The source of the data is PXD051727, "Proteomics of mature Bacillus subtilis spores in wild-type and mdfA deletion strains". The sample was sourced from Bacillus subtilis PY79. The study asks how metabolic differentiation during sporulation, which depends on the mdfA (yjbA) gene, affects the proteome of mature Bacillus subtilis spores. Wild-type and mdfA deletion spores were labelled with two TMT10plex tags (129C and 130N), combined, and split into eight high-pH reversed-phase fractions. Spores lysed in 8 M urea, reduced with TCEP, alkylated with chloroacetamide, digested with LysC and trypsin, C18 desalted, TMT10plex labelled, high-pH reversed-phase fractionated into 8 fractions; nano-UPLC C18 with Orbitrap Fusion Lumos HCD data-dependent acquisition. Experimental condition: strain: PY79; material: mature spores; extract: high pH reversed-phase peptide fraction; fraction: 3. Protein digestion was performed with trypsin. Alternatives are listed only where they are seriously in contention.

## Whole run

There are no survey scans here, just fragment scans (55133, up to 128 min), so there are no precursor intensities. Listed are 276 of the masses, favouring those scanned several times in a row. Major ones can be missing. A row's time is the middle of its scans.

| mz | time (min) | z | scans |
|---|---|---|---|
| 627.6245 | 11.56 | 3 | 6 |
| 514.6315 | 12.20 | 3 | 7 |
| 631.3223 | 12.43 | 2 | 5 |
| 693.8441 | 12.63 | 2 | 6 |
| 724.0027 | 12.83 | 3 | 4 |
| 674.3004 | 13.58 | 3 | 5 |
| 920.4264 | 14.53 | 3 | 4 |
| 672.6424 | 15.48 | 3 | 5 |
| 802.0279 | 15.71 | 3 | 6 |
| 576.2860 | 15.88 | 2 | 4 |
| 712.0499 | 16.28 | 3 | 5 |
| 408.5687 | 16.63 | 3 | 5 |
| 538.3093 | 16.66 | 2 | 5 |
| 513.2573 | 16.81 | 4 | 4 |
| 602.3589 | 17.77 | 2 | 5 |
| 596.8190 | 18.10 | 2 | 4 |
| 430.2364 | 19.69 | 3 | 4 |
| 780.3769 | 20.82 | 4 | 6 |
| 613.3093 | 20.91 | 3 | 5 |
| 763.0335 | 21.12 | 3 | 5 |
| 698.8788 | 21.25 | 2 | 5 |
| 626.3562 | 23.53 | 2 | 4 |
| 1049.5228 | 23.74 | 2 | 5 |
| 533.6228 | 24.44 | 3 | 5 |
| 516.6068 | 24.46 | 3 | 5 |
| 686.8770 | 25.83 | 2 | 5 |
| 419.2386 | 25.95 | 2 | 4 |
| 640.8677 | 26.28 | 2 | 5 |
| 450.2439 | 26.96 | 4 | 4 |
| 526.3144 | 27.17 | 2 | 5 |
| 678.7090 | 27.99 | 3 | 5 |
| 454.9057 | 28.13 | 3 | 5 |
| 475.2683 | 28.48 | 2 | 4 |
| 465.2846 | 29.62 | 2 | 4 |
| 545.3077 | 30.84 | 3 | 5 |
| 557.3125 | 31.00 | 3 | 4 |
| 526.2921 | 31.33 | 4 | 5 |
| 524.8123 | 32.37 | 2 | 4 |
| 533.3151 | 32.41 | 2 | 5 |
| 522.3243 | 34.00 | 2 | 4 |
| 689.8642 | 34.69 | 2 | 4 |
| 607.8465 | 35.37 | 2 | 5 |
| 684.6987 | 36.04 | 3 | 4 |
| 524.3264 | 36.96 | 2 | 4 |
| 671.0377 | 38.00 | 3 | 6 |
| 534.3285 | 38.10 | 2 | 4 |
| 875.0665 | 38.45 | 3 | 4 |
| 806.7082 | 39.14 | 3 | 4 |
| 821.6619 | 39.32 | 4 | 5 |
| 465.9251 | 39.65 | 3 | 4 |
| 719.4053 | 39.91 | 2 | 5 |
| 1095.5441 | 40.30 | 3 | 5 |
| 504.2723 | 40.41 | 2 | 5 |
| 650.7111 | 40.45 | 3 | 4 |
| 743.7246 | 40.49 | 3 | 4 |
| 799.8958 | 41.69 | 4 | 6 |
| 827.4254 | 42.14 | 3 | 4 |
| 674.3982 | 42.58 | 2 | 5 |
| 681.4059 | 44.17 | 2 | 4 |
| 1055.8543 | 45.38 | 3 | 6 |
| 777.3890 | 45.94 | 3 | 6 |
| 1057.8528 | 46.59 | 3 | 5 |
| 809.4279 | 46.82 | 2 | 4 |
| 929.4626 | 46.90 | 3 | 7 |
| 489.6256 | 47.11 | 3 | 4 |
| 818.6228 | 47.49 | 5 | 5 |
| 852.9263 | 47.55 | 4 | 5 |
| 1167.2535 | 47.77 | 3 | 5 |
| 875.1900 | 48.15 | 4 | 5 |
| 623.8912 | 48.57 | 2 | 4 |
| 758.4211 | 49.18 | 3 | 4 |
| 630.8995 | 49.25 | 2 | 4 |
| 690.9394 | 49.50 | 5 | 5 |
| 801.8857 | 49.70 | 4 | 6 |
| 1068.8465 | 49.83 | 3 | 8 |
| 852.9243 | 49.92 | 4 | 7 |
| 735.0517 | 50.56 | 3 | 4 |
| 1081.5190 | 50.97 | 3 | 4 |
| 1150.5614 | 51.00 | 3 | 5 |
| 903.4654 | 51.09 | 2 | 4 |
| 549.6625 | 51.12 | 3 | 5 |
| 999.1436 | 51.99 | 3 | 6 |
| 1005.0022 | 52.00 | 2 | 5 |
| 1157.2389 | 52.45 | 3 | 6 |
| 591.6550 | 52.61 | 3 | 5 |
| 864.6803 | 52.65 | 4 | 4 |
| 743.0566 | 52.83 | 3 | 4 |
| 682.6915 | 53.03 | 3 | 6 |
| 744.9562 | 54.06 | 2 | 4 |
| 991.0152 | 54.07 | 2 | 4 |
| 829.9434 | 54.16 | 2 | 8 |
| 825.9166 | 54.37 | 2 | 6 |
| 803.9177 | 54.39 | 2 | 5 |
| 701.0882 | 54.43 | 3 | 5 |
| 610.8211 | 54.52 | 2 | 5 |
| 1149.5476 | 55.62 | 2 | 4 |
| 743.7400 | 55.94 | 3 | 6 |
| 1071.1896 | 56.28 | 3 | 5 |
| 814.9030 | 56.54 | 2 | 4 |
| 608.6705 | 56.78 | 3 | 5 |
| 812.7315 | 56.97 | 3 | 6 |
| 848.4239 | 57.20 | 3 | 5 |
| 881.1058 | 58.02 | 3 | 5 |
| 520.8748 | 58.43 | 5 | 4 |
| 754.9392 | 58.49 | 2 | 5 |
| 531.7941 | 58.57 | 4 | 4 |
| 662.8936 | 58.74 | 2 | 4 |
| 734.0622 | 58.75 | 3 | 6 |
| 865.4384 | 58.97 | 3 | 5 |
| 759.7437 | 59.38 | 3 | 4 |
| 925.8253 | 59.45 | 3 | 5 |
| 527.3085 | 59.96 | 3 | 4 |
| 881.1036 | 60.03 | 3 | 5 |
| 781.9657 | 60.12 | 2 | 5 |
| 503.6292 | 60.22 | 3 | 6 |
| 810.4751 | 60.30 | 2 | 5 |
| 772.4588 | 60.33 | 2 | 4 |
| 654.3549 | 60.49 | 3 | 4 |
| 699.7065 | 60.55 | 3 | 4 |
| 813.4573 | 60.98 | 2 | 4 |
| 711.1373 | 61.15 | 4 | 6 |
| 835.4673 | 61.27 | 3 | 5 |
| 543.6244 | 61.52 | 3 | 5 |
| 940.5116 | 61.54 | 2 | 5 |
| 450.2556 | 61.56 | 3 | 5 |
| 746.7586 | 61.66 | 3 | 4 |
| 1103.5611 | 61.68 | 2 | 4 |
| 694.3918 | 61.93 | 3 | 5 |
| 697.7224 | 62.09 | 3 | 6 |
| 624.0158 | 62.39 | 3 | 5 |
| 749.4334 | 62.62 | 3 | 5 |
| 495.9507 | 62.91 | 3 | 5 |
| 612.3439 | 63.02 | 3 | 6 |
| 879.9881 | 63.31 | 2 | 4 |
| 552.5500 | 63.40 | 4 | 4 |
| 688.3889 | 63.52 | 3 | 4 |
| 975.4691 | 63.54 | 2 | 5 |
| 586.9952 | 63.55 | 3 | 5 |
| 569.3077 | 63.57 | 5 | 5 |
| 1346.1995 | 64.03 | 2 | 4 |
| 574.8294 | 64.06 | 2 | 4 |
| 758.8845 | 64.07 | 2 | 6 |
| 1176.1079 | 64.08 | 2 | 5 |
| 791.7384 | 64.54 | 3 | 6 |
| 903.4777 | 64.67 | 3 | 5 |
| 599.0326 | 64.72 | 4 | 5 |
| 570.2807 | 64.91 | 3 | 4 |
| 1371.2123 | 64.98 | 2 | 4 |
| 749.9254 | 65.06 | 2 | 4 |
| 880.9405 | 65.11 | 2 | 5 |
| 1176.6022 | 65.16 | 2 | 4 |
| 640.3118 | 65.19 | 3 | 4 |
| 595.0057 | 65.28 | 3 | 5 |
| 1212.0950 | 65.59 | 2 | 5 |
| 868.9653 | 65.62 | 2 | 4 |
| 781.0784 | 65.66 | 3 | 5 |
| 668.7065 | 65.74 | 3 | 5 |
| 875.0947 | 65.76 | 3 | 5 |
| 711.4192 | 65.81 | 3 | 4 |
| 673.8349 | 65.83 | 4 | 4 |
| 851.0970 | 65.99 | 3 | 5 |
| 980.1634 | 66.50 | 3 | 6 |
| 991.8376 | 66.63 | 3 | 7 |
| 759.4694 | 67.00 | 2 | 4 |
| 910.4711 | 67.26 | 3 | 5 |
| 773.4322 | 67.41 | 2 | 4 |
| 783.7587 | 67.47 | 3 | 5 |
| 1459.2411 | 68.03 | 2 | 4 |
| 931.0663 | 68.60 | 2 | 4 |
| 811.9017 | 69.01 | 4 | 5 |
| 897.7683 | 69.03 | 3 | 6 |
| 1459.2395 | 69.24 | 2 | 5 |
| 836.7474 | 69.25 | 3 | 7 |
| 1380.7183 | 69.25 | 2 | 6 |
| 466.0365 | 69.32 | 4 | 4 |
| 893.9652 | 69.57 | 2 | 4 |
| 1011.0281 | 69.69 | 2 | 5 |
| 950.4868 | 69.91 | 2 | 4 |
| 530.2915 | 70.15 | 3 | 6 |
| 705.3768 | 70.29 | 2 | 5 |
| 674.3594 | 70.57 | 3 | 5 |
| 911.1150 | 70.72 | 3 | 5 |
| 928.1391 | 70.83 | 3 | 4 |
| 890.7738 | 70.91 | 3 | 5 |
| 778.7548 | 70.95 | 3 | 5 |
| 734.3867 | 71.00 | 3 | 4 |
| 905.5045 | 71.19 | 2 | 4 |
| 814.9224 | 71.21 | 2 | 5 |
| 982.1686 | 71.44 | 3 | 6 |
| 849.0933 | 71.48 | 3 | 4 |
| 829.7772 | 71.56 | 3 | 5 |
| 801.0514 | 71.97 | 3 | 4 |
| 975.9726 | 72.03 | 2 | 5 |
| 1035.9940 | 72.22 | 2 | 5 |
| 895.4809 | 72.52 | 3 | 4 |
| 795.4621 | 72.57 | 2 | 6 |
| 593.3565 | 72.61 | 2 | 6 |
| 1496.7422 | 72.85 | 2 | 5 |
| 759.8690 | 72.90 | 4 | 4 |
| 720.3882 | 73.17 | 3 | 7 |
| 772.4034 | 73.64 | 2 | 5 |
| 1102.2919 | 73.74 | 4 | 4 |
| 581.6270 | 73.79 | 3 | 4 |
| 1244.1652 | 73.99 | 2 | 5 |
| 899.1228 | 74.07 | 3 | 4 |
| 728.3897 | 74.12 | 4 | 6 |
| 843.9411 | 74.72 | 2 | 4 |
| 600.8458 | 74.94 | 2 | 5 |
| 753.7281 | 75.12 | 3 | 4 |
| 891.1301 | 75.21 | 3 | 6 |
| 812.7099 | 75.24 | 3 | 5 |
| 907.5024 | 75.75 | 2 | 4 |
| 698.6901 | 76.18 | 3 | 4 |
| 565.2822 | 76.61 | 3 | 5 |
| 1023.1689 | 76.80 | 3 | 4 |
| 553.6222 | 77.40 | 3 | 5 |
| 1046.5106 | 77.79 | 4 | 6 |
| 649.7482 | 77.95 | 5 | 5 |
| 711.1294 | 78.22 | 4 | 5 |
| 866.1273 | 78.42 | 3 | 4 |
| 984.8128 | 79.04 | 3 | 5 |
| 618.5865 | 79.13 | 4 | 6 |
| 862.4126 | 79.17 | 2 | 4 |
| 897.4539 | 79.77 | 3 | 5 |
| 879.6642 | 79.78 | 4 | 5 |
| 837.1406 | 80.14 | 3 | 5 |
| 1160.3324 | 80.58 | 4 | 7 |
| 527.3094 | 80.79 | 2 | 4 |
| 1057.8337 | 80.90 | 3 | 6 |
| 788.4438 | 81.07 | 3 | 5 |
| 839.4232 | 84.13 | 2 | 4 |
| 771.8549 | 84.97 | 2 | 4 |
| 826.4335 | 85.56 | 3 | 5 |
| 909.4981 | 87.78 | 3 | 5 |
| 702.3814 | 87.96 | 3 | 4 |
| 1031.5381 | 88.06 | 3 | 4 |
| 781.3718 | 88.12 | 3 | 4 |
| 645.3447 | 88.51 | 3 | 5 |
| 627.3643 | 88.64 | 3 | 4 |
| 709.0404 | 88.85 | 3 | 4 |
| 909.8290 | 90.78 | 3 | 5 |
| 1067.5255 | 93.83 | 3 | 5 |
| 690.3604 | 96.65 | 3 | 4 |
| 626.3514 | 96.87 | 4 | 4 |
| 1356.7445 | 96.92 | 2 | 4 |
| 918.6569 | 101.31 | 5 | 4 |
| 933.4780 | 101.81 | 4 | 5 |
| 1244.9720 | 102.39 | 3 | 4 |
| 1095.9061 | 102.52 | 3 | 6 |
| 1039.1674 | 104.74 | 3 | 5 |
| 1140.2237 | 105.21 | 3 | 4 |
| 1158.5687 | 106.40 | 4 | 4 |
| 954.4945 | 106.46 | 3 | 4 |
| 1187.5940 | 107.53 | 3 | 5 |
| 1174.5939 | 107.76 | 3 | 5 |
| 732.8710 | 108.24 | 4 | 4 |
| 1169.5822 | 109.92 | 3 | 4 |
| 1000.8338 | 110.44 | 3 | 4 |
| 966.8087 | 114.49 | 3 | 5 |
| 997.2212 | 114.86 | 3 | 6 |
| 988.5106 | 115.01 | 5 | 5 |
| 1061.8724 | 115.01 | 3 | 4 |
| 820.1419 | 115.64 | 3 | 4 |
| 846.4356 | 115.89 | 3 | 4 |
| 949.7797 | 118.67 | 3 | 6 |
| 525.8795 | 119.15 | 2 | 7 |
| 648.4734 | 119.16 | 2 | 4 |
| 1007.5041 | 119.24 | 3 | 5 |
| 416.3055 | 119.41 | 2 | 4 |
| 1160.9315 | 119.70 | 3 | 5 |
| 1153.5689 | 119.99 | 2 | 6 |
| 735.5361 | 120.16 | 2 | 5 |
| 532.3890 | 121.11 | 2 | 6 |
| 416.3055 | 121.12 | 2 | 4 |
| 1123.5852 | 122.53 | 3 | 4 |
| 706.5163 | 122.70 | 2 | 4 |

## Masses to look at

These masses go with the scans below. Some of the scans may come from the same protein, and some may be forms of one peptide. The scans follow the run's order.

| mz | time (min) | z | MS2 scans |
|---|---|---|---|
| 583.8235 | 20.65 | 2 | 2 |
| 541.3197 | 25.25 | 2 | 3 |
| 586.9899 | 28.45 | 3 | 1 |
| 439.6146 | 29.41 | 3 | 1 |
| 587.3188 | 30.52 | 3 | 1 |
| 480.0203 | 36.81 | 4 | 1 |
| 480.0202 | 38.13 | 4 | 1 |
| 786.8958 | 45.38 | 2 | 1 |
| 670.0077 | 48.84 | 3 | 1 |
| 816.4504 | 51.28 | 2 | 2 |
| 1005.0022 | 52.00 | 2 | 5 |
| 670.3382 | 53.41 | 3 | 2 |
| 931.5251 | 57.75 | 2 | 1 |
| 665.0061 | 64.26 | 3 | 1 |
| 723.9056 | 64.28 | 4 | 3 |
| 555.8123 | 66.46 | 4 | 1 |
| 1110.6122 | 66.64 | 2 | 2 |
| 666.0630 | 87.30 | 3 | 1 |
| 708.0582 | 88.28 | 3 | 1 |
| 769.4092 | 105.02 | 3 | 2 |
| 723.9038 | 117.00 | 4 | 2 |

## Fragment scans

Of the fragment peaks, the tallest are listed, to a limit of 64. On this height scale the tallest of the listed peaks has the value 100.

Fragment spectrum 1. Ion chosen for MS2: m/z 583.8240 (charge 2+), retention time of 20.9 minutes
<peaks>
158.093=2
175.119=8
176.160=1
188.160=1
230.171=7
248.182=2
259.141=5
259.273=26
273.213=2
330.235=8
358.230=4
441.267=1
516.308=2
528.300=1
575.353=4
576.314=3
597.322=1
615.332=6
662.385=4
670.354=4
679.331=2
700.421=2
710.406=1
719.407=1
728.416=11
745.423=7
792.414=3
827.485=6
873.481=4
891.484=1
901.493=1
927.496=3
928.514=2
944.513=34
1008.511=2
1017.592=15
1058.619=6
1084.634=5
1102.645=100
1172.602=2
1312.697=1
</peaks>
Potential peptides: {"[TMT6plex]-QM[Oxidation]SSLVTR": 0.90}
Source protein: Dihydrolipoyl dehydrogenase (pdhD, P21880)
Annotated peaks:
158.093	y1-NH3
175.119	y1
230.171	tag ion
259.141	y2-NH3
330.235	a1
358.230	b1
441.267	b2-CH4SO
528.300	b3-CH4SO
575.353	y5
615.332	b4-CH4SO
662.385	y6
679.331	b4
728.416	b5-CH4SO
745.423	y7-CH4SO
792.414	b5
827.485	b6-CH4SO
873.481	b6-H2O
891.484	b6

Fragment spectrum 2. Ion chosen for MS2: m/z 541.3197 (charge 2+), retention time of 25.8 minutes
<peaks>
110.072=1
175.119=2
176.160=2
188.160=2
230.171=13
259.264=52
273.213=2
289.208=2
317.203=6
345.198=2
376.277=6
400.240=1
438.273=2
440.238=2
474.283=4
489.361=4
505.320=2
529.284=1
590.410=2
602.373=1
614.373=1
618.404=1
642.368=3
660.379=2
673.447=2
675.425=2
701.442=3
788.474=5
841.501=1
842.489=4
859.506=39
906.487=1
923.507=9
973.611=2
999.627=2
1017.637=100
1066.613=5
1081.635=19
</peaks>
Potential peptides: unidentified

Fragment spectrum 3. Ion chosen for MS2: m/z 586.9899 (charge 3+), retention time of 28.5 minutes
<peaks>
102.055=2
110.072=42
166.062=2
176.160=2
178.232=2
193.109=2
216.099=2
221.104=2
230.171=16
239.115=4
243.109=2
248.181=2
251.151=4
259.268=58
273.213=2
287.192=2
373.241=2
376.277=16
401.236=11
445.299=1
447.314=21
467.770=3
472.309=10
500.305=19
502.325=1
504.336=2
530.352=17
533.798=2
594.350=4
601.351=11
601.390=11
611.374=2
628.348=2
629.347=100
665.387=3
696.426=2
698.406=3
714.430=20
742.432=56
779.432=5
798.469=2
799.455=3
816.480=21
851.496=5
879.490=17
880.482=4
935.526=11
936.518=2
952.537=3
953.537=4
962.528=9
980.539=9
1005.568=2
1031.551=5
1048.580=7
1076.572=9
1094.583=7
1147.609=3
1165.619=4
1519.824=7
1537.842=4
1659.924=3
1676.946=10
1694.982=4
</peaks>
Potential peptides: {"[TMT6plex]-GNVEIHTNAM[Oxidation]AK[TMT6plex]": 0.99}
Source protein: Dihydrolipoyl dehydrogenase (pdhD, P21880)
Annotated peaks:
102.055	immonium E
110.072	immonium H
216.099	internal-TN
221.104	internal-HT-H2O
230.171	tag ion
239.115	internal-HT
251.151	internal-IH
287.192	b1
373.241	a2
376.277	y1
401.236	b2
447.314	y2
472.309	a3
500.305	b3
530.352	y3-CH4SO
594.350	y3
601.351	a4
601.390	y4-CH4SO
629.347	b4
665.387	y4
742.432	b5
779.432	y5
816.480	y6-CH4SO
851.496	a6
879.490	b6
880.482	y6
953.537	y7-CH4SO
962.528	b7-H2O
980.539	b7
1076.572	b8-H2O
1094.583	b8
1147.609	b9-H2O
1165.619	b9

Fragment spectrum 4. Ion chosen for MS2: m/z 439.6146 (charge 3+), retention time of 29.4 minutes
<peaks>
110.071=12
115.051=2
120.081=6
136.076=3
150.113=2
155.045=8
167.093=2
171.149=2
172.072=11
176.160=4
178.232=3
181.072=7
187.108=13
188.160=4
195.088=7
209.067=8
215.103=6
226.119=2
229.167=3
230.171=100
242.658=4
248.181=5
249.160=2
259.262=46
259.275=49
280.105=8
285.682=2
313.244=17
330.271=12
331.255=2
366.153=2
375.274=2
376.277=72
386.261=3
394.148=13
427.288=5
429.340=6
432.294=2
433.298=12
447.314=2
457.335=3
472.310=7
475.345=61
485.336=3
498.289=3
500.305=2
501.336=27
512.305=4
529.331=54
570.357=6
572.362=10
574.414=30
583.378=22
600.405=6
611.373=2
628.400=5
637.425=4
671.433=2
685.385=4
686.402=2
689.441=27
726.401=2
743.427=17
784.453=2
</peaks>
Potential peptides: {"GNK[TMT6plex]VDVVK[TMT6plex]": 0.99}
Source protein: Dihydrolipoyl dehydrogenase (pdhD, P21880)
Annotated peaks:
155.045	b2-NH3
172.072	b2
187.108	internal-VD-CO
215.103	internal-VD
230.171	tag ion
376.277	y1
457.335	y2-H2O
472.310	internal-NK[TMT6plex]
475.345	y2
501.336	a3
512.305	b3-NH3
529.331	b3
572.362	internal-K[TMT6plex]VD
574.414	y3
600.405	a4
611.373	b4-NH3
628.400	b4
671.433	y4-H2O
686.402	internal-NK[TMT6plex]VD
689.441	y4
726.401	b5-NH3
743.427	b5

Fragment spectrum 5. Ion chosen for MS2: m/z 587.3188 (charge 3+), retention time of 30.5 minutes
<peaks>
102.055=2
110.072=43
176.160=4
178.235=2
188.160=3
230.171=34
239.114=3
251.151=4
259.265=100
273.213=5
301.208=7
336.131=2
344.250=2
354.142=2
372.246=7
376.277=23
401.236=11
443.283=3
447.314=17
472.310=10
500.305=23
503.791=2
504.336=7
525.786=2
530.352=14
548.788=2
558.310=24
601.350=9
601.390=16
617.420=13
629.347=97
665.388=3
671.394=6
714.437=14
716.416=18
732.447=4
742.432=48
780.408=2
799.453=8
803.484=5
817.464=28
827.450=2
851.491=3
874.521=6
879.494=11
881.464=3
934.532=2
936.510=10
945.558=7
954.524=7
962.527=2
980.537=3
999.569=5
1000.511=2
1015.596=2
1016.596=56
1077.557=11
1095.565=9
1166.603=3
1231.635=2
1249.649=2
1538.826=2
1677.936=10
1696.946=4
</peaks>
Compared with scan 3, this peptide measures about 0.99 Da heavier. Shared peaks include that scan's b3, b4, b5, b6, b7, y1, y2 and y4. Moved by the same mass: scan 3's b8 to 1095.565, b9 to 1166.603, y5 to 780.408, y6 to 881.464.
Potential peptides: {"[TMT6plex]-GNVEIHTN[Deamidated]AM[Oxidation]AK[TMT6plex]": 0.99}
Source protein: Dihydrolipoyl dehydrogenase (pdhD, P21880)
Annotated peaks:
102.055	immonium E
110.072	immonium H
230.171	tag ion
239.114	internal-HT
251.151	internal-IH
336.131	internal-HTN[Deamidated]-H2O
354.142	internal-HTN[Deamidated]
376.277	y1
401.236	b2
447.314	y2
472.310	a3
500.305	b3
530.352	y3-CH4SO
601.350	a4
601.390	y4-CH4SO
629.347	b4
665.388	y4
714.437	a5
716.416	y5-CH4SO
742.432	b5
780.408	y5
817.464	y6-CH4SO
851.491	a6
879.494	b6
881.464	y6
954.524	y7-CH4SO
962.527	b7-H2O
980.537	b7
1000.511	y7-H2O
1077.557	b8-H2O
1095.565	b8
1166.603	b9
1249.649	b10-CH4SO

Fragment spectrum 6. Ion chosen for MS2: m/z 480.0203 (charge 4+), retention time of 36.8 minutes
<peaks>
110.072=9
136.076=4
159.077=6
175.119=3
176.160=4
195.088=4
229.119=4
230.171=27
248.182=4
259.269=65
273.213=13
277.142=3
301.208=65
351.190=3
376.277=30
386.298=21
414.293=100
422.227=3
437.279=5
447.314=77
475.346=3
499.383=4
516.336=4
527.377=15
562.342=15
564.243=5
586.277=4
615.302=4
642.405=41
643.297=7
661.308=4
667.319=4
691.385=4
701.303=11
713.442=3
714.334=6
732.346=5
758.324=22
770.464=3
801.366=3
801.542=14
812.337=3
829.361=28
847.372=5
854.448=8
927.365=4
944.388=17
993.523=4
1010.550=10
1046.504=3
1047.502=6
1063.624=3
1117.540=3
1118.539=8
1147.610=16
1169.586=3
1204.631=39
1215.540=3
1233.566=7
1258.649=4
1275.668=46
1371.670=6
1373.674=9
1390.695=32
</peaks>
Potential peptides: {"[TMT6plex]-ALIN[Deamidated]AGHRYEN[Deamidated]AK[TMT6plex]": 0.99}
Source protein: Dihydrolipoyl dehydrogenase (pdhD, P21880)
Annotated peaks:
110.072	immonium H
136.076	immonium Y
195.088	internal-GH
229.119	internal-IN[Deamidated]
230.171	tag ion
273.213	a1
301.208	b1
351.190	internal-GHR
376.277	y1
386.298	a2
414.293	b2
422.227	internal-AGHR
447.314	y2
499.383	a3
527.377	b3
562.342	y3
564.243	internal-RYEN[Deamidated]
586.277	internal-HRYE
642.405	b4
691.385	y4
713.442	b5
770.464	b6
854.448	y5
993.523	y6-NH3
1010.550	y6
1063.624	b8
1147.610	y7
1204.631	y8
1258.649	y9-NH3
1275.668	y9
1373.674	y10-NH3
1390.695	y10

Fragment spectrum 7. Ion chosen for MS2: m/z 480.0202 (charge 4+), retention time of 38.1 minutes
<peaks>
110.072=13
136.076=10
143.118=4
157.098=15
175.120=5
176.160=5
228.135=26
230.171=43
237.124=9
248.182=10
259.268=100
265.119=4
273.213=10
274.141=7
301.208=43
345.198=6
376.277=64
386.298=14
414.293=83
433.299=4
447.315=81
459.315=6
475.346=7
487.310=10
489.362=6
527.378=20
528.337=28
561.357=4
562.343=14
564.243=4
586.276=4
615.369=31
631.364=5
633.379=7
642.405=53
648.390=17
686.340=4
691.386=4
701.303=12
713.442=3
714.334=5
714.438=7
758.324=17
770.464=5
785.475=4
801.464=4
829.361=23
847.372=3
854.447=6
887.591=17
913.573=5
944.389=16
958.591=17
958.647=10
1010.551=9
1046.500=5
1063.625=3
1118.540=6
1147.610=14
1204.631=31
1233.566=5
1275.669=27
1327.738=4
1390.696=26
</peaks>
Same precursor as scan 6. The peaks in common include scan 6's y3, y4, y5, y6, y7, y8, y9 and y10.
Potential peptides: {"[TMT6plex]-ALIN[Deamidated]AGHRYEN[Deamidated]AK[TMT6plex]": 0.99}
Source protein: Dihydrolipoyl dehydrogenase (pdhD, P21880)
Annotated peaks:
110.072	immonium H
136.076	immonium Y
230.171	tag ion
273.213	a1
301.208	b1
376.277	y1
386.298	a2
414.293	b2
447.315	y2
527.378	b3
562.343	y3
564.243	internal-RYEN[Deamidated]
586.276	internal-HRYE
642.405	b4
691.386	y4
713.442	b5
770.464	b6
854.447	y5
1010.551	y6
1063.625	b8
1147.610	y7
1204.631	y8
1275.669	y9
1390.696	y10

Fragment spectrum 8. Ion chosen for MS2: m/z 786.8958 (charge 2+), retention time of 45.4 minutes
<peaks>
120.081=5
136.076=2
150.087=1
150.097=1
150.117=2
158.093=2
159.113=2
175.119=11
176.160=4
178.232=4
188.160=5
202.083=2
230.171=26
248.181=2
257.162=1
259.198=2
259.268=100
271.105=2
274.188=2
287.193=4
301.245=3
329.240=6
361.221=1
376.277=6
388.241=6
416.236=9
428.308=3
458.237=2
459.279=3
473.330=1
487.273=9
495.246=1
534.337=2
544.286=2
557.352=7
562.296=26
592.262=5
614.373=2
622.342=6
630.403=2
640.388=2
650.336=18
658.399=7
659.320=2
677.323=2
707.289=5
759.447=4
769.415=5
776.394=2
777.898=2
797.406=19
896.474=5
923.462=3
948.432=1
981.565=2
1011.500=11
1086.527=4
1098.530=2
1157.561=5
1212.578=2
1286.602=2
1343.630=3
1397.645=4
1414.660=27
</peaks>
Potential peptides: {"[TMT6plex]-GEAYFVDSNSVR": 0.99}
Source protein: Dihydrolipoyl dehydrogenase (pdhD, P21880)
Annotated peaks:
120.081	immonium F
136.076	immonium Y
158.093	y1-NH3
175.119	y1
230.171	tag ion
257.162	y2-NH3
259.198	a1
274.188	y2
287.193	b1
361.221	y3
388.241	a2
416.236	b2
458.237	y4-NH3
459.279	a3
487.273	b3
544.286	y5-H2O
562.296	y5
622.342	a4
650.336	b4
677.323	y6
769.415	a5
776.394	y7
777.898	prec-H2O++
797.406	b5
896.474	b6
923.462	y8
1011.500	b7
1086.527	y9
1098.530	b8
1157.561	y10
1212.578	b9
1286.602	y11

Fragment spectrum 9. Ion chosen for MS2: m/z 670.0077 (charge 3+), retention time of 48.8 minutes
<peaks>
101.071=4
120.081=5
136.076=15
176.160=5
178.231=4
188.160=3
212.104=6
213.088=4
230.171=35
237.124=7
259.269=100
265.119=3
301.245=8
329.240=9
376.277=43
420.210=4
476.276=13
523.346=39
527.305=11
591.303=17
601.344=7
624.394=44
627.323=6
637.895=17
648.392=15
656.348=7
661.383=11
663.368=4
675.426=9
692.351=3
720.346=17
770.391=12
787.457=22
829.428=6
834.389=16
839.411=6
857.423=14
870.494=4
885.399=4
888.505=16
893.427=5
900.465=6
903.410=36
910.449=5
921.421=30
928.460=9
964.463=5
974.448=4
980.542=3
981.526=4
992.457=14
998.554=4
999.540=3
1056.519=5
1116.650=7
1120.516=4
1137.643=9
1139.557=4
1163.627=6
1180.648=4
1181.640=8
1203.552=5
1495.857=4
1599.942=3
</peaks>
Potential peptides: {"[TMT6plex]-VM[Oxidation]DENSAQTYTFK[TMT6plex]": 0.99}
Source protein: Dihydrolipoyl dehydrogenase (pdhD, P21880)
Annotated peaks:
101.071	immonium Q
120.081	immonium F
136.076	immonium Y
230.171	tag ion
237.124	internal-TY-CO
265.119	internal-TY
301.245	a1
329.240	b1
376.277	y1
476.276	b2
523.346	y2
527.305	b3-CH4SO
591.303	b3
624.394	y3
656.348	b4-CH4SO
692.351	a4
720.346	b4
770.391	b5-CH4SO
787.457	y4
834.389	b5
857.423	b6-CH4SO
870.494	y5-H2O
888.505	y5
893.427	a6
903.410	b6-H2O
921.421	b6
928.460	b7-CH4SO
964.463	a7
974.448	b7-H2O
992.457	b7
998.554	y6-H2O
999.540	y6-NH3
1056.519	b8-CH4SO
1120.516	b8
1203.552	b9-H2O

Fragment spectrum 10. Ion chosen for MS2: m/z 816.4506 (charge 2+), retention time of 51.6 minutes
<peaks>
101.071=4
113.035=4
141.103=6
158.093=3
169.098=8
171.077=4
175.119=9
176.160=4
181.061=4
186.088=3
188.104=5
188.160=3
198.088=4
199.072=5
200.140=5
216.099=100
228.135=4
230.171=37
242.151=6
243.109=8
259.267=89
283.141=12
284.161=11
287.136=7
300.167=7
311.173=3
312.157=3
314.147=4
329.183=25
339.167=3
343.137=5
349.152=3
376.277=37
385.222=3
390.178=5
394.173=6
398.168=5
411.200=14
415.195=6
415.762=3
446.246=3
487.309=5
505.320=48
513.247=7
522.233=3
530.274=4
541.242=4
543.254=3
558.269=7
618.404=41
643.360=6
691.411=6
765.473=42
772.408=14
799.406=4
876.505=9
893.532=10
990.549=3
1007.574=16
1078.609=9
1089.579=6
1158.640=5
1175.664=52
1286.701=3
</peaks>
Potential peptides: {"TNLQPANQFIEK[TMT6plex]": 0.99}
Source protein: Putative sporulation hydrolase CotR (cotR, O06996)
Annotated peaks:
101.071	immonium Q
141.103	internal-PA-CO
158.093	internal-AN-CO
169.098	internal-PA
186.088	internal-AN
188.104	a2
198.088	b2-H2O
199.072	b2-NH3
200.140	internal-NL-CO
216.099	b2
228.135	internal-NL
230.171	tag ion
242.151	internal-LQ
243.109	internal-NQ
283.141	internal-PAN
311.173	b3-H2O
312.157	b3-NH3
314.147	internal-ANQ
329.183	b3
376.277	y1
390.178	internal-NQF
411.200	internal-QPAN
487.309	y2-H2O
505.320	y2
558.269	internal-PANQF
618.404	y3
643.360	y9-H2O++
765.473	y4
876.505	y5-NH3
893.532	y5
990.549	y6-NH3
1007.574	y6
1078.609	y7
1158.640	y8-NH3
1175.664	y8
1286.701	y9-NH3

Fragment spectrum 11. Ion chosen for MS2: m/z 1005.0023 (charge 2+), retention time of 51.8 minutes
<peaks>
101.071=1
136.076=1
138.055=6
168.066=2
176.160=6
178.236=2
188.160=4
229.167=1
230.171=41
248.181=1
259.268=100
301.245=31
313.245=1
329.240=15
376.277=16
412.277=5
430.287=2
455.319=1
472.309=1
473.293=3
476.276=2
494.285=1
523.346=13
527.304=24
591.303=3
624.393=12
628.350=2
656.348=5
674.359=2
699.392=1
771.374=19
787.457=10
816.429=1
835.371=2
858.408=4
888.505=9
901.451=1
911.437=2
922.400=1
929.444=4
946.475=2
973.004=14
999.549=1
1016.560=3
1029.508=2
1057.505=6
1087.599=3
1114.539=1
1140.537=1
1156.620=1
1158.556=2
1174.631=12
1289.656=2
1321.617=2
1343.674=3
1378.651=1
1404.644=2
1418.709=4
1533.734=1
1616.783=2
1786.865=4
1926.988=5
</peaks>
Against scan 9, this peptide measures about 0.99 Da heavier. Shared peaks include scan 9's b1, b2, b3, y1, y2, y3, y4 and y5. Moved by the same mass: that scan's b5 to 835.371, b6 to 922.400.
Potential peptides: {"[TMT6plex]-VM[Oxidation]DEN[Deamidated]SAQTYTFK[TMT6plex]": 0.99}
Source protein: Dihydrolipoyl dehydrogenase (pdhD, P21880)
Annotated peaks:
101.071	immonium Q
136.076	immonium Y
230.171	tag ion
301.245	a1
329.240	b1
376.277	y1
412.277	b2-CH4SO
476.276	b2
523.346	y2
527.304	b3-CH4SO
591.303	b3
624.393	y3
656.348	b4-CH4SO
771.374	b5-CH4SO
787.457	y4
835.371	b5
858.408	b6-CH4SO
888.505	y5
922.400	b6
929.444	b7-CH4SO
973.004	prec-CH4SO++
1016.560	y6
1057.505	b8-CH4SO
1087.599	y7
1156.620	y8-H2O
1158.556	b9-CH4SO
1174.631	y8
1289.656	y9
1321.617	b10-CH4SO
1418.709	y10
1533.734	y11

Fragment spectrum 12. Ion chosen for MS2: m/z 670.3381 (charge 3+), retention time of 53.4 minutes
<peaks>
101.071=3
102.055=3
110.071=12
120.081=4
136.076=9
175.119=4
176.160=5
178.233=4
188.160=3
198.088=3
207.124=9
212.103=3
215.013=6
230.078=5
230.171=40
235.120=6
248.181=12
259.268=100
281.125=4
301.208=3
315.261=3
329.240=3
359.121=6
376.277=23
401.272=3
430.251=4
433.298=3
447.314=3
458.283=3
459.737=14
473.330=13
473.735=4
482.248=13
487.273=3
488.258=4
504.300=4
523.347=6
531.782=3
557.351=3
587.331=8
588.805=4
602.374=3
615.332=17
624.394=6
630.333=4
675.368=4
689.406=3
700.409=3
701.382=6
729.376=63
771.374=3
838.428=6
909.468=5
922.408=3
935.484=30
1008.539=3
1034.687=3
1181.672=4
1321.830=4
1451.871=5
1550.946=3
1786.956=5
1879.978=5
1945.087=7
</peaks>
Potential peptides: {"[TMT6plex]-VM[Oxidation]DEN[Deamidated]SAQTYTFK[TMT6plex]": 0.40, "something else": 0.60}
Source protein: Dihydrolipoyl dehydrogenase (pdhD, P21880), if the peptide is right
Annotated peaks:
101.071	immonium Q
102.055	immonium E
120.081	immonium F
136.076	immonium Y
230.171	tag ion
329.240	b1
376.277	y1
523.347	y2
624.394	y3
771.374	b5-CH4SO
922.408	b6

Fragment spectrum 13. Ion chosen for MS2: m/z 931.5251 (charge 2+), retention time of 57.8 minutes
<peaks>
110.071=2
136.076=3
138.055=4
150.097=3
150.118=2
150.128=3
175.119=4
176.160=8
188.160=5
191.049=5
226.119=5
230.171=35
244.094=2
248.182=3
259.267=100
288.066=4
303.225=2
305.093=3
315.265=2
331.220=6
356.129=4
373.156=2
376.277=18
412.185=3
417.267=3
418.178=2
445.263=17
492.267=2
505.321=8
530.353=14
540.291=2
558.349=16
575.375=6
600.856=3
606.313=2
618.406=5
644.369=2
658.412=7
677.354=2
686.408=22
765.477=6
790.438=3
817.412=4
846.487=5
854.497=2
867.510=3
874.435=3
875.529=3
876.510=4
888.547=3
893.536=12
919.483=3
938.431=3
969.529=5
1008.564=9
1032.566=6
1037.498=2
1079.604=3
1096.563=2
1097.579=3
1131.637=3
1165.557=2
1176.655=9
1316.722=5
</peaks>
Relative to scan 10, the neutral mass is about 230.15 Da heavier. The peaks in common include that scan's y1, y2, y3, y4 and y5.
Potential peptides: {"[TMT6plex]-TNLQPAN[Deamidated]QFIEK[TMT6plex]": 0.99}
Source protein: Putative sporulation hydrolase CotR (cotR, O06996)
Annotated peaks:
230.171	tag ion
303.225	a1
331.220	b1
376.277	y1
412.185	internal-QPAN[Deamidated]
417.267	a2
445.263	b2
505.321	y2
530.353	a3
558.349	b3
618.406	y3
658.412	a4
686.408	b4
765.477	y4
854.497	b6
875.529	y5-H2O
876.510	y5-NH3
893.536	y5
969.529	b7
1008.564	y6
1079.604	y7
1097.579	b8
1176.655	y8

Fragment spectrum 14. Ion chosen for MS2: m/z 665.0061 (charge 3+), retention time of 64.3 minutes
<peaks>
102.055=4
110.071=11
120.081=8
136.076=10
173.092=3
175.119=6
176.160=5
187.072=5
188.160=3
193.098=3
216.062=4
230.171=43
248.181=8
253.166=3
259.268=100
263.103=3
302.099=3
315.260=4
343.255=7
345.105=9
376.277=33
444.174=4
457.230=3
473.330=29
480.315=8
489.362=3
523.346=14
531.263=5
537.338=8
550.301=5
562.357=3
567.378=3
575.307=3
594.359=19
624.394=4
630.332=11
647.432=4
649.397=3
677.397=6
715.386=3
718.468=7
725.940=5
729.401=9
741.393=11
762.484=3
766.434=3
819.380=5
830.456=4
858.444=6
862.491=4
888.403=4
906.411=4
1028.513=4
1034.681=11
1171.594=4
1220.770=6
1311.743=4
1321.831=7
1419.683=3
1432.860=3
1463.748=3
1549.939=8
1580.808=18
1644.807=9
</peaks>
Relative to scan 11, this peptide measures about 15.99 Da lighter. The peaks in common include scan 11's y1, y2 and y3. Moved by the same mass: scan 11's b3 to 575.307, b5 to 819.380, b6 to 906.411.
Potential peptides: {"[TMT6plex]-VMDEN[Deamidated]SAQTYTFK[TMT6plex]": 0.80, "something else": 0.20}
Source protein: Dihydrolipoyl dehydrogenase (pdhD, P21880), if the peptide is right
Annotated peaks:
102.055	immonium E
120.081	immonium F
136.076	immonium Y
230.171	tag ion
376.277	y1
523.346	y2
575.307	b3
624.394	y3
819.380	b5
888.403	b6-H2O
906.411	b6

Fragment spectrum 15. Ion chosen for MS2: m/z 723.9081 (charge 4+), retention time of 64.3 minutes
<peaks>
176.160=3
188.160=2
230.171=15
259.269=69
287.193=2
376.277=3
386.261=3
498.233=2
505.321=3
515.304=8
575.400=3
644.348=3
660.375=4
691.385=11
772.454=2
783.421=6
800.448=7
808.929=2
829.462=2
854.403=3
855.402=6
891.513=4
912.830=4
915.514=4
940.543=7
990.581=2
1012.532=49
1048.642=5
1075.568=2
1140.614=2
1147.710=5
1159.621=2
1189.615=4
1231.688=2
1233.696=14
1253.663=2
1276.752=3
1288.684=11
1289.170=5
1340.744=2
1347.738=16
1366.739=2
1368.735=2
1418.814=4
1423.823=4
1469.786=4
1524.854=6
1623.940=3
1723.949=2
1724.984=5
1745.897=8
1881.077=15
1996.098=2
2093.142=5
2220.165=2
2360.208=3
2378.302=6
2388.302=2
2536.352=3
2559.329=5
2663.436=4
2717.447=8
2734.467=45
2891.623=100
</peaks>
Potential peptides: {"[TMT6plex]-GVEERPDGVTVTFEVK[TMT6plex]GEEK[TMT6plex]": 0.90}
Source protein: Dihydrolipoyl dehydrogenase (pdhD, P21880)
Annotated peaks:
230.171	tag ion
287.193	b1
376.277	y1
386.261	b2
498.233	internal-ERPD
505.321	y2
515.304	b3
644.348	b4
691.385	y4
772.454	a5
783.421	b5-NH3
800.448	b5
808.929	b13++
1012.532	b7
1048.642	y5
1147.710	y6
1276.752	y7
1340.744	a11
1368.735	b11
1423.823	y8
1469.786	b12
1623.940	y10
1724.984	y11
1745.897	b14
1881.077	y13
1996.098	y14
2093.142	y15
2378.302	y17
2388.302	b18

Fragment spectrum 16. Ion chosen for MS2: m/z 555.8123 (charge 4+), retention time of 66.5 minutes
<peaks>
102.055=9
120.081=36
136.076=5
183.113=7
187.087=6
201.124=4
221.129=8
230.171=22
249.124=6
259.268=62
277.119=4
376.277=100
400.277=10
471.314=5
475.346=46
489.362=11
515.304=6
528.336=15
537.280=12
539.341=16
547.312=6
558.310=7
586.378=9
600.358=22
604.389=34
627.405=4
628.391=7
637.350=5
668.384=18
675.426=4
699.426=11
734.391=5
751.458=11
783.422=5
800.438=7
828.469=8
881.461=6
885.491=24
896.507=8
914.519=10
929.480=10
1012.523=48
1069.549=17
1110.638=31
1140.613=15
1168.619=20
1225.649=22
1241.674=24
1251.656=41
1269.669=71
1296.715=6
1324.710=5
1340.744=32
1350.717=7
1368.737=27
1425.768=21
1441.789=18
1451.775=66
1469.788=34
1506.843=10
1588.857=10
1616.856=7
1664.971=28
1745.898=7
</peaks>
Compared with scan 15, this peptide measures about 672.38 Da lighter. The peaks in common include scan 15's b3, b7, b11, b12, b14 and y1. Shifted by that mass: scan 15's y8 to 751.458 (y4 here).
Potential peptides: {"[TMT6plex]-GVEERPDGVTVTFEVK[TMT6plex]": 0.99}
Source protein: Dihydrolipoyl dehydrogenase (pdhD, P21880)
Annotated peaks:
102.055	immonium E
120.081	immonium F
183.113	internal-VT-H2O
201.124	internal-VT
221.129	internal-TF-CO
230.171	tag ion
249.124	internal-TF
277.119	internal-FE
376.277	y1
475.346	y2
515.304	b3
586.378	y3-H2O
604.389	y3
751.458	y4
783.422	b5-NH3
1012.523	b7
1069.549	b8
1168.619	b9
1241.674	a10
1251.656	b10-H2O
1269.669	b10
1340.744	a11
1350.717	b11-H2O
1368.737	b11
1441.789	a12
1451.775	b12-H2O
1469.788	b12
1588.857	a13
1616.856	b13
1745.898	b14
Further peaks fit a co-eluting peptide: [TMT6plex]-GIQVGTEIM[Oxidation]SGPEADIK[TMT6plex] (4+), giving b2 400.277, y2 489.362, b3 528.336, b4 627.405, y4 675.426, b7 914.519

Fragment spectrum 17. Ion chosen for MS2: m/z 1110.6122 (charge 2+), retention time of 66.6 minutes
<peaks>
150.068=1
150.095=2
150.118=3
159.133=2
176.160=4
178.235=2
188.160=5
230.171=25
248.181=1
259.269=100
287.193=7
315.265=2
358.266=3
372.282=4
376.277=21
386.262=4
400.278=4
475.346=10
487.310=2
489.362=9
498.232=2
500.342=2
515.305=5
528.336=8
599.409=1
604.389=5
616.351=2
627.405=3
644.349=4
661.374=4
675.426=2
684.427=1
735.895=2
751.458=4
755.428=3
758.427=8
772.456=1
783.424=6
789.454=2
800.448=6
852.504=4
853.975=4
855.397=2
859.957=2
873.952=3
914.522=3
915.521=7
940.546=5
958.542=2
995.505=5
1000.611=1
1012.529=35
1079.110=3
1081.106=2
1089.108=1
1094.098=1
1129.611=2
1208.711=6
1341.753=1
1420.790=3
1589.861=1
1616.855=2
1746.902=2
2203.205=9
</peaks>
Same neutral mass as scan 16, in a different charge state and at about the same time. Recurring here: scan 16's b3, b7, b13, y1, y2, y3 and y4.
Potential peptides: {"[TMT6plex]-GVEERPDGVTVTFEVK[TMT6plex]": 0.90}
Source protein: Dihydrolipoyl dehydrogenase (pdhD, P21880)
Annotated peaks:
230.171	tag ion
287.193	b1
358.266	a2
376.277	y1
386.262	b2
475.346	y2
487.310	a3
498.232	internal-ERPD
515.305	b3
604.389	y3
616.351	a4
644.349	b4
751.458	y4
772.456	a5
783.424	b5-NH3
800.448	b5
852.504	y5
995.505	b7-NH3
1012.529	b7
1208.711	y9
1420.790	y11
1616.855	b13
Further peaks fit a co-eluting peptide: [TMT6plex]-GIQVGTEIM[Oxidation]SGPEADIK[TMT6plex] (2+), giving b2 400.278, y2 489.362, b3 528.336, b4 627.405, y4 675.426, b5 684.427, b7 914.522, y7 958.542

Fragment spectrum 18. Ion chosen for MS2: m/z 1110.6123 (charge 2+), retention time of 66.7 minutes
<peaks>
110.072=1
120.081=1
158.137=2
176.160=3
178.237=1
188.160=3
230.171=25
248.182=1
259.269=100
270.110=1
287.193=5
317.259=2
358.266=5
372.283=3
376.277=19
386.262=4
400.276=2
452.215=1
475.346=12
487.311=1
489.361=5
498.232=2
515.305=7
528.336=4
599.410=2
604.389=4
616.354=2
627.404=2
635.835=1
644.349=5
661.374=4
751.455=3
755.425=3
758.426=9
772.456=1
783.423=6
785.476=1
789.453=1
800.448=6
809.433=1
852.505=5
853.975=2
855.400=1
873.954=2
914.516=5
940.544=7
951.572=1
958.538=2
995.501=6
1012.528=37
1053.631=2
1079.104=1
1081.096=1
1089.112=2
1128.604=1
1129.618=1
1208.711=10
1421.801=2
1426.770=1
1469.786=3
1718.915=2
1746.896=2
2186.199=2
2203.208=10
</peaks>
Same precursor as scan 17 and at about the same time. Recurring here: scan 17's b5, b7, y1, y2, y3, y4, y5 and y9.
Potential peptides: {"[TMT6plex]-GVEERPDGVTVTFEVK[TMT6plex]": 0.99}
Source protein: Dihydrolipoyl dehydrogenase (pdhD, P21880)
Annotated peaks:
120.081	immonium F
230.171	tag ion
270.110	internal-PDG
287.193	b1
358.266	a2
376.277	y1
386.262	b2
475.346	y2
487.311	a3
498.232	internal-ERPD
515.305	b3
604.389	y3
616.354	a4
644.349	b4
751.455	y4
772.456	a5
783.423	b5-NH3
800.448	b5
852.505	y5
951.572	y6
995.501	b7-NH3
1012.528	b7
1208.711	y9
1469.786	b12
Further peaks fit a co-eluting peptide: [TMT6plex]-GIQVGTEIM[Oxidation]SGPEADIK[TMT6plex] (2+), giving b2 400.276, y2 489.361, b3 528.336, b4 627.404, b6 785.476, b7 914.516, y7 958.538

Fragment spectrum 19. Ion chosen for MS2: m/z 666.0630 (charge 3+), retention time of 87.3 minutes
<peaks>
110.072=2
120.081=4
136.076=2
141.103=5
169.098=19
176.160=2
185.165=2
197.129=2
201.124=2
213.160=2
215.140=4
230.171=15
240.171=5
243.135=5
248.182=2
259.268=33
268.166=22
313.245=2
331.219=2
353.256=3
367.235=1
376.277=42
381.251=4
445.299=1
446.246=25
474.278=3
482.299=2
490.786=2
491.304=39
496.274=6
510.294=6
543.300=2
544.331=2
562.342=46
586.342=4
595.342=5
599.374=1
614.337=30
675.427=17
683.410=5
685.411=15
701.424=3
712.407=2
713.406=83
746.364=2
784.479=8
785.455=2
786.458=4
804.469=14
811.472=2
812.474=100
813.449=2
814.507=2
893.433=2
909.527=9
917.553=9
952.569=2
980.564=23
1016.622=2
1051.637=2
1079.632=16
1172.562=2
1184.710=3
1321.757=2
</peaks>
Potential peptides: {"[TMT6plex]-TDPAVVPAVIEIAN[Deamidated]K[TMT6plex]": 0.99}
Source protein: Putative sporulation hydrolase CotR (cotR, O06996)
Annotated peaks:
141.103	internal-PA-CO
169.098	internal-PA
185.165	internal-VI-CO
197.129	internal-VP
213.160	internal-VI
215.140	internal-IE-CO
230.171	tag ion
243.135	internal-IE
268.166	internal-PAV
331.219	b1
367.235	internal-PAVV
376.277	y1
381.251	internal-PAVI
446.246	b2
474.278	y2-NH3
491.304	y2
510.294	internal-PAVIE
543.300	b3
544.331	y8++
562.342	y3
586.342	a4
614.337	b4
675.427	y4
683.410	y11-NH3++
685.411	a5
713.406	b5
784.479	a6
786.458	y5-H2O
804.469	y5
812.474	b6
909.527	b7
917.553	y6
952.569	a8
980.564	b8
1016.622	y7
1051.637	a9
1079.632	b9
1184.710	y9
1321.757	b11

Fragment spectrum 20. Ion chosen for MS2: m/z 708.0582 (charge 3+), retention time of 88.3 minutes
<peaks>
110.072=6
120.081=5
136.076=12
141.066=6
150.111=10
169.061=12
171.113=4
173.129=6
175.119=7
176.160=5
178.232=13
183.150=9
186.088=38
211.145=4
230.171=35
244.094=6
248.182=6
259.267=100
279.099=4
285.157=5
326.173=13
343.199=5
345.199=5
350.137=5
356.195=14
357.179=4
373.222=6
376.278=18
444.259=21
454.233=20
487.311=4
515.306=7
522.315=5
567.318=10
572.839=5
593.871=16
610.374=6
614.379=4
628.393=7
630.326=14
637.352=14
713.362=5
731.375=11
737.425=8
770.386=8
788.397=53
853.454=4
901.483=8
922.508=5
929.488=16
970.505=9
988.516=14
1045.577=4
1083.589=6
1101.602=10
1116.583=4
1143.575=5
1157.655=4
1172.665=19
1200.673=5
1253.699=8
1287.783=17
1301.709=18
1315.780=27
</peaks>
Potential peptides: {"ANVPLDQIAVLSIGTGEAPTR": 0.99}
Source protein: Putative sporulation hydrolase CotR (cotR, O06996)
Annotated peaks:
169.061	b2-NH3
175.119	y1
186.088	b2
285.157	b3
326.173	internal-PLD
356.195	y3-NH3
357.179	internal-LDQ
373.222	y3
444.259	y4
454.233	internal-PLDQ
567.318	internal-PLDQI
630.326	y6
713.362	y7-H2O
731.375	y7
770.386	y8-H2O
788.397	y8
901.483	y9
922.508	b9
970.505	y10-H2O
988.516	y10
1083.589	y11-H2O
1101.602	y11
1200.673	y12
1253.699	y13-H2O

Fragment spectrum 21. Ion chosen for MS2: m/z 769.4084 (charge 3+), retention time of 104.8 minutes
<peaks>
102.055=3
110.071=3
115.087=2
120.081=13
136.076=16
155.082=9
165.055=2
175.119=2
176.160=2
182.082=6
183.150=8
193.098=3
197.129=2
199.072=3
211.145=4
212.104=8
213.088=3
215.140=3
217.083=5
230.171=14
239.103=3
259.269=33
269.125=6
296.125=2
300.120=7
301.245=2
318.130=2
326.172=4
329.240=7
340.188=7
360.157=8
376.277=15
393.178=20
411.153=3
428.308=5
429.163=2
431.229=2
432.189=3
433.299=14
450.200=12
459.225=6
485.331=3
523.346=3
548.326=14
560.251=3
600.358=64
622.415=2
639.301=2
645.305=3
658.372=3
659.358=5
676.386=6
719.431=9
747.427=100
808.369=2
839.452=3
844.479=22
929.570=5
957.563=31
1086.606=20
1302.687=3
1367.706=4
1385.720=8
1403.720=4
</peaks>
Potential peptides: {"[TMT6plex]-VVGDFPIETDTLVIGAGPGGY": 0.99}
Source protein: Dihydrolipoyl dehydrogenase (pdhD, P21880)
Annotated peaks:
102.055	immonium E
120.081	immonium F
136.076	immonium Y
155.082	internal-GP
182.082	y1
183.150	internal-PI-CO
197.129	internal-TL-H2O
199.072	internal-TD-H2O
211.145	internal-PI
212.104	internal-GPG
215.140	internal-TL
217.083	internal-TD
230.171	tag ion
239.103	y2
269.125	internal-GPGG
296.125	y3
300.120	internal-TDT-H2O
301.245	a1
318.130	internal-TDT
329.240	b1
340.188	internal-PIE
360.157	internal-DFP
393.178	y4
428.308	b2
450.200	y5
485.331	b3
600.358	b4
719.431	a5
747.427	b5
844.479	b6
929.570	a7
957.563	b7
1086.606	b8
1302.687	b10
1385.720	b11-H2O
1403.720	b11

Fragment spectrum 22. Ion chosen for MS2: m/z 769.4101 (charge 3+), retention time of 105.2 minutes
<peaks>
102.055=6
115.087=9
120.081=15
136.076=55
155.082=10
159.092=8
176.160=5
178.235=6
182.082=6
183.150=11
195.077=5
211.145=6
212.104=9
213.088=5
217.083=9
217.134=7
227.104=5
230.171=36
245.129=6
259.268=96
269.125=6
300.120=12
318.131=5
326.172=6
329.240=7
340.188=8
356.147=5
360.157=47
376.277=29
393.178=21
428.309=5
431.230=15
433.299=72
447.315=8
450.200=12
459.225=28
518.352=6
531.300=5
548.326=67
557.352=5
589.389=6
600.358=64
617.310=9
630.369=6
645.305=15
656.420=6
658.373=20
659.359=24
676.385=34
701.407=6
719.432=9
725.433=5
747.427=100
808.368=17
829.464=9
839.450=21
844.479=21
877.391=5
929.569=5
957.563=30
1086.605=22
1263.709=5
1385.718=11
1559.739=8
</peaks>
The same precursor as scan 21 and at about the same time. Recurring here: scan 21's b4, b5, b6, b7, b8, y1, y4 and y5.
Potential peptides: {"[TMT6plex]-VVGDFPIETDTLVIGAGPGGY": 0.99}
Source protein: Dihydrolipoyl dehydrogenase (pdhD, P21880)
Annotated peaks:
102.055	immonium E
120.081	immonium F
136.076	immonium Y
182.082	y1
212.104	internal-GPG
230.171	tag ion
269.125	internal-GPGG
300.120	internal-TDT-H2O
318.131	internal-TDT
329.240	b1
340.188	internal-PIE
360.157	internal-DFP
393.178	y4
428.309	b2
450.200	y5
600.358	b4
719.432	a5
747.427	b5
844.479	b6
929.569	a7
957.563	b7
1086.605	b8
1385.718	b11-H2O

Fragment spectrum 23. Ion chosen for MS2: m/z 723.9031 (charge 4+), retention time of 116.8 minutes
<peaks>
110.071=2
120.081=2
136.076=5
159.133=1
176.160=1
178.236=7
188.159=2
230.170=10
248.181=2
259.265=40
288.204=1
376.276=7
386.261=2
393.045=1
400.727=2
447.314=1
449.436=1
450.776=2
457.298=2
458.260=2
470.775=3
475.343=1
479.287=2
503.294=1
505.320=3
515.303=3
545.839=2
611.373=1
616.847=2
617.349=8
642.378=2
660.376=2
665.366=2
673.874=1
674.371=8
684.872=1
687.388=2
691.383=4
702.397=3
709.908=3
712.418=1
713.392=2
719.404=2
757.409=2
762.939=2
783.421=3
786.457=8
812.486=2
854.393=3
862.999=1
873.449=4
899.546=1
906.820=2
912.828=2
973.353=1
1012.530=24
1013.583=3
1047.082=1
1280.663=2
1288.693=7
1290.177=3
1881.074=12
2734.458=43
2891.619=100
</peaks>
The same precursor as scan 15, but 52 min later. Shared peaks include scan 15's b2, b3, b7, y1, y2, y4 and y13.
Potential peptides: {"[TMT6plex]-GVEERPDGVTVTFEVK[TMT6plex]GEEK[TMT6plex]": 0.99}
Source protein: Dihydrolipoyl dehydrogenase (pdhD, P21880)
Annotated peaks:
120.081	immonium F
230.170	tag ion
376.276	y1
386.261	b2
400.727	b5++
505.320	y2
515.303	b3
684.872	b11++
691.383	y4
712.418	y8++
719.404	prec-H2O++++
762.939	y9++
783.421	b5-NH3
862.999	y11++
873.449	b14++
1012.530	b7
1047.082	y15++
1881.074	y13

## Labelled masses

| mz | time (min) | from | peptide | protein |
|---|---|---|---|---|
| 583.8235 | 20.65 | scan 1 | [TMT6plex]-QM[Oxidation]SSLVTR | pdhD |
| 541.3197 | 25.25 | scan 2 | unassigned | - |
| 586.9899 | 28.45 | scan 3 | [TMT6plex]-GNVEIHTNAM[Oxidation]AK[TMT6plex] | pdhD |
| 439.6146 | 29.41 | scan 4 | GNK[TMT6plex]VDVVK[TMT6plex] | pdhD |
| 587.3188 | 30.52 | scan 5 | [TMT6plex]-GNVEIHTN[Deamidated]AM[Oxidation]AK[TMT6plex] | pdhD |
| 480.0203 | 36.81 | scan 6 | [TMT6plex]-ALIN[Deamidated]AGHRYEN[Deamidated]AK[TMT6plex] | pdhD |
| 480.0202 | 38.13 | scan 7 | [TMT6plex]-ALIN[Deamidated]AGHRYEN[Deamidated]AK[TMT6plex] | pdhD |
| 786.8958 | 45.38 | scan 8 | [TMT6plex]-GEAYFVDSNSVR | pdhD |
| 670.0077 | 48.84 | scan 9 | [TMT6plex]-VM[Oxidation]DENSAQTYTFK[TMT6plex] | pdhD |
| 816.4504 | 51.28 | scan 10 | TNLQPANQFIEK[TMT6plex] | cotR |
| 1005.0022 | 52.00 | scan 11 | [TMT6plex]-VM[Oxidation]DEN[Deamidated]SAQTYTFK[TMT6plex] | pdhD |
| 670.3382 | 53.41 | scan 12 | [TMT6plex]-VM[Oxidation]DEN[Deamidated]SAQTYTFK[TMT6plex] (only a guess) | pdhD, if the peptide is right |
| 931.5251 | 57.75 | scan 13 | [TMT6plex]-TNLQPAN[Deamidated]QFIEK[TMT6plex] | cotR |
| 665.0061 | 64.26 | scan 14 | [TMT6plex]-VMDEN[Deamidated]SAQTYTFK[TMT6plex] (uncertain) | pdhD, if the peptide is right |
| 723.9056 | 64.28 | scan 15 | [TMT6plex]-GVEERPDGVTVTFEVK[TMT6plex]GEEK[TMT6plex] | pdhD |
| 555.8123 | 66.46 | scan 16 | [TMT6plex]-GVEERPDGVTVTFEVK[TMT6plex] | pdhD |
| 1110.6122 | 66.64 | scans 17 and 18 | [TMT6plex]-GVEERPDGVTVTFEVK[TMT6plex] | pdhD |
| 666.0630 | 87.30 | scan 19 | [TMT6plex]-TDPAVVPAVIEIAN[Deamidated]K[TMT6plex] | cotR |
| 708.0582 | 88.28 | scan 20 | ANVPLDQIAVLSIGTGEAPTR | cotR |
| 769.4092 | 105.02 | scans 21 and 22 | [TMT6plex]-VVGDFPIETDTLVIGAGPGGY | pdhD |
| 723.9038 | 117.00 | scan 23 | [TMT6plex]-GVEERPDGVTVTFEVK[TMT6plex]GEEK[TMT6plex] | pdhD |

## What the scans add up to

- Scans 1, 3, 4, 5, 6, 7, 8, 9, 11, 15, 16, 17, 18, 21, 22 and 23: 9 peptides of Dihydrolipoyl dehydrogenase (pdhD, P21880). These scans cover residues 2-22, 57-69, 109-141, 218-225 and 231-262 of its 470 residues. Scans 12 and 14 may belong here too.
- Scans 10, 13, 19 and 20: 3 peptides of Putative sporulation hydrolase CotR (cotR, O06996). These scans cover residues 189-209 and 289-315 of its 320 residues.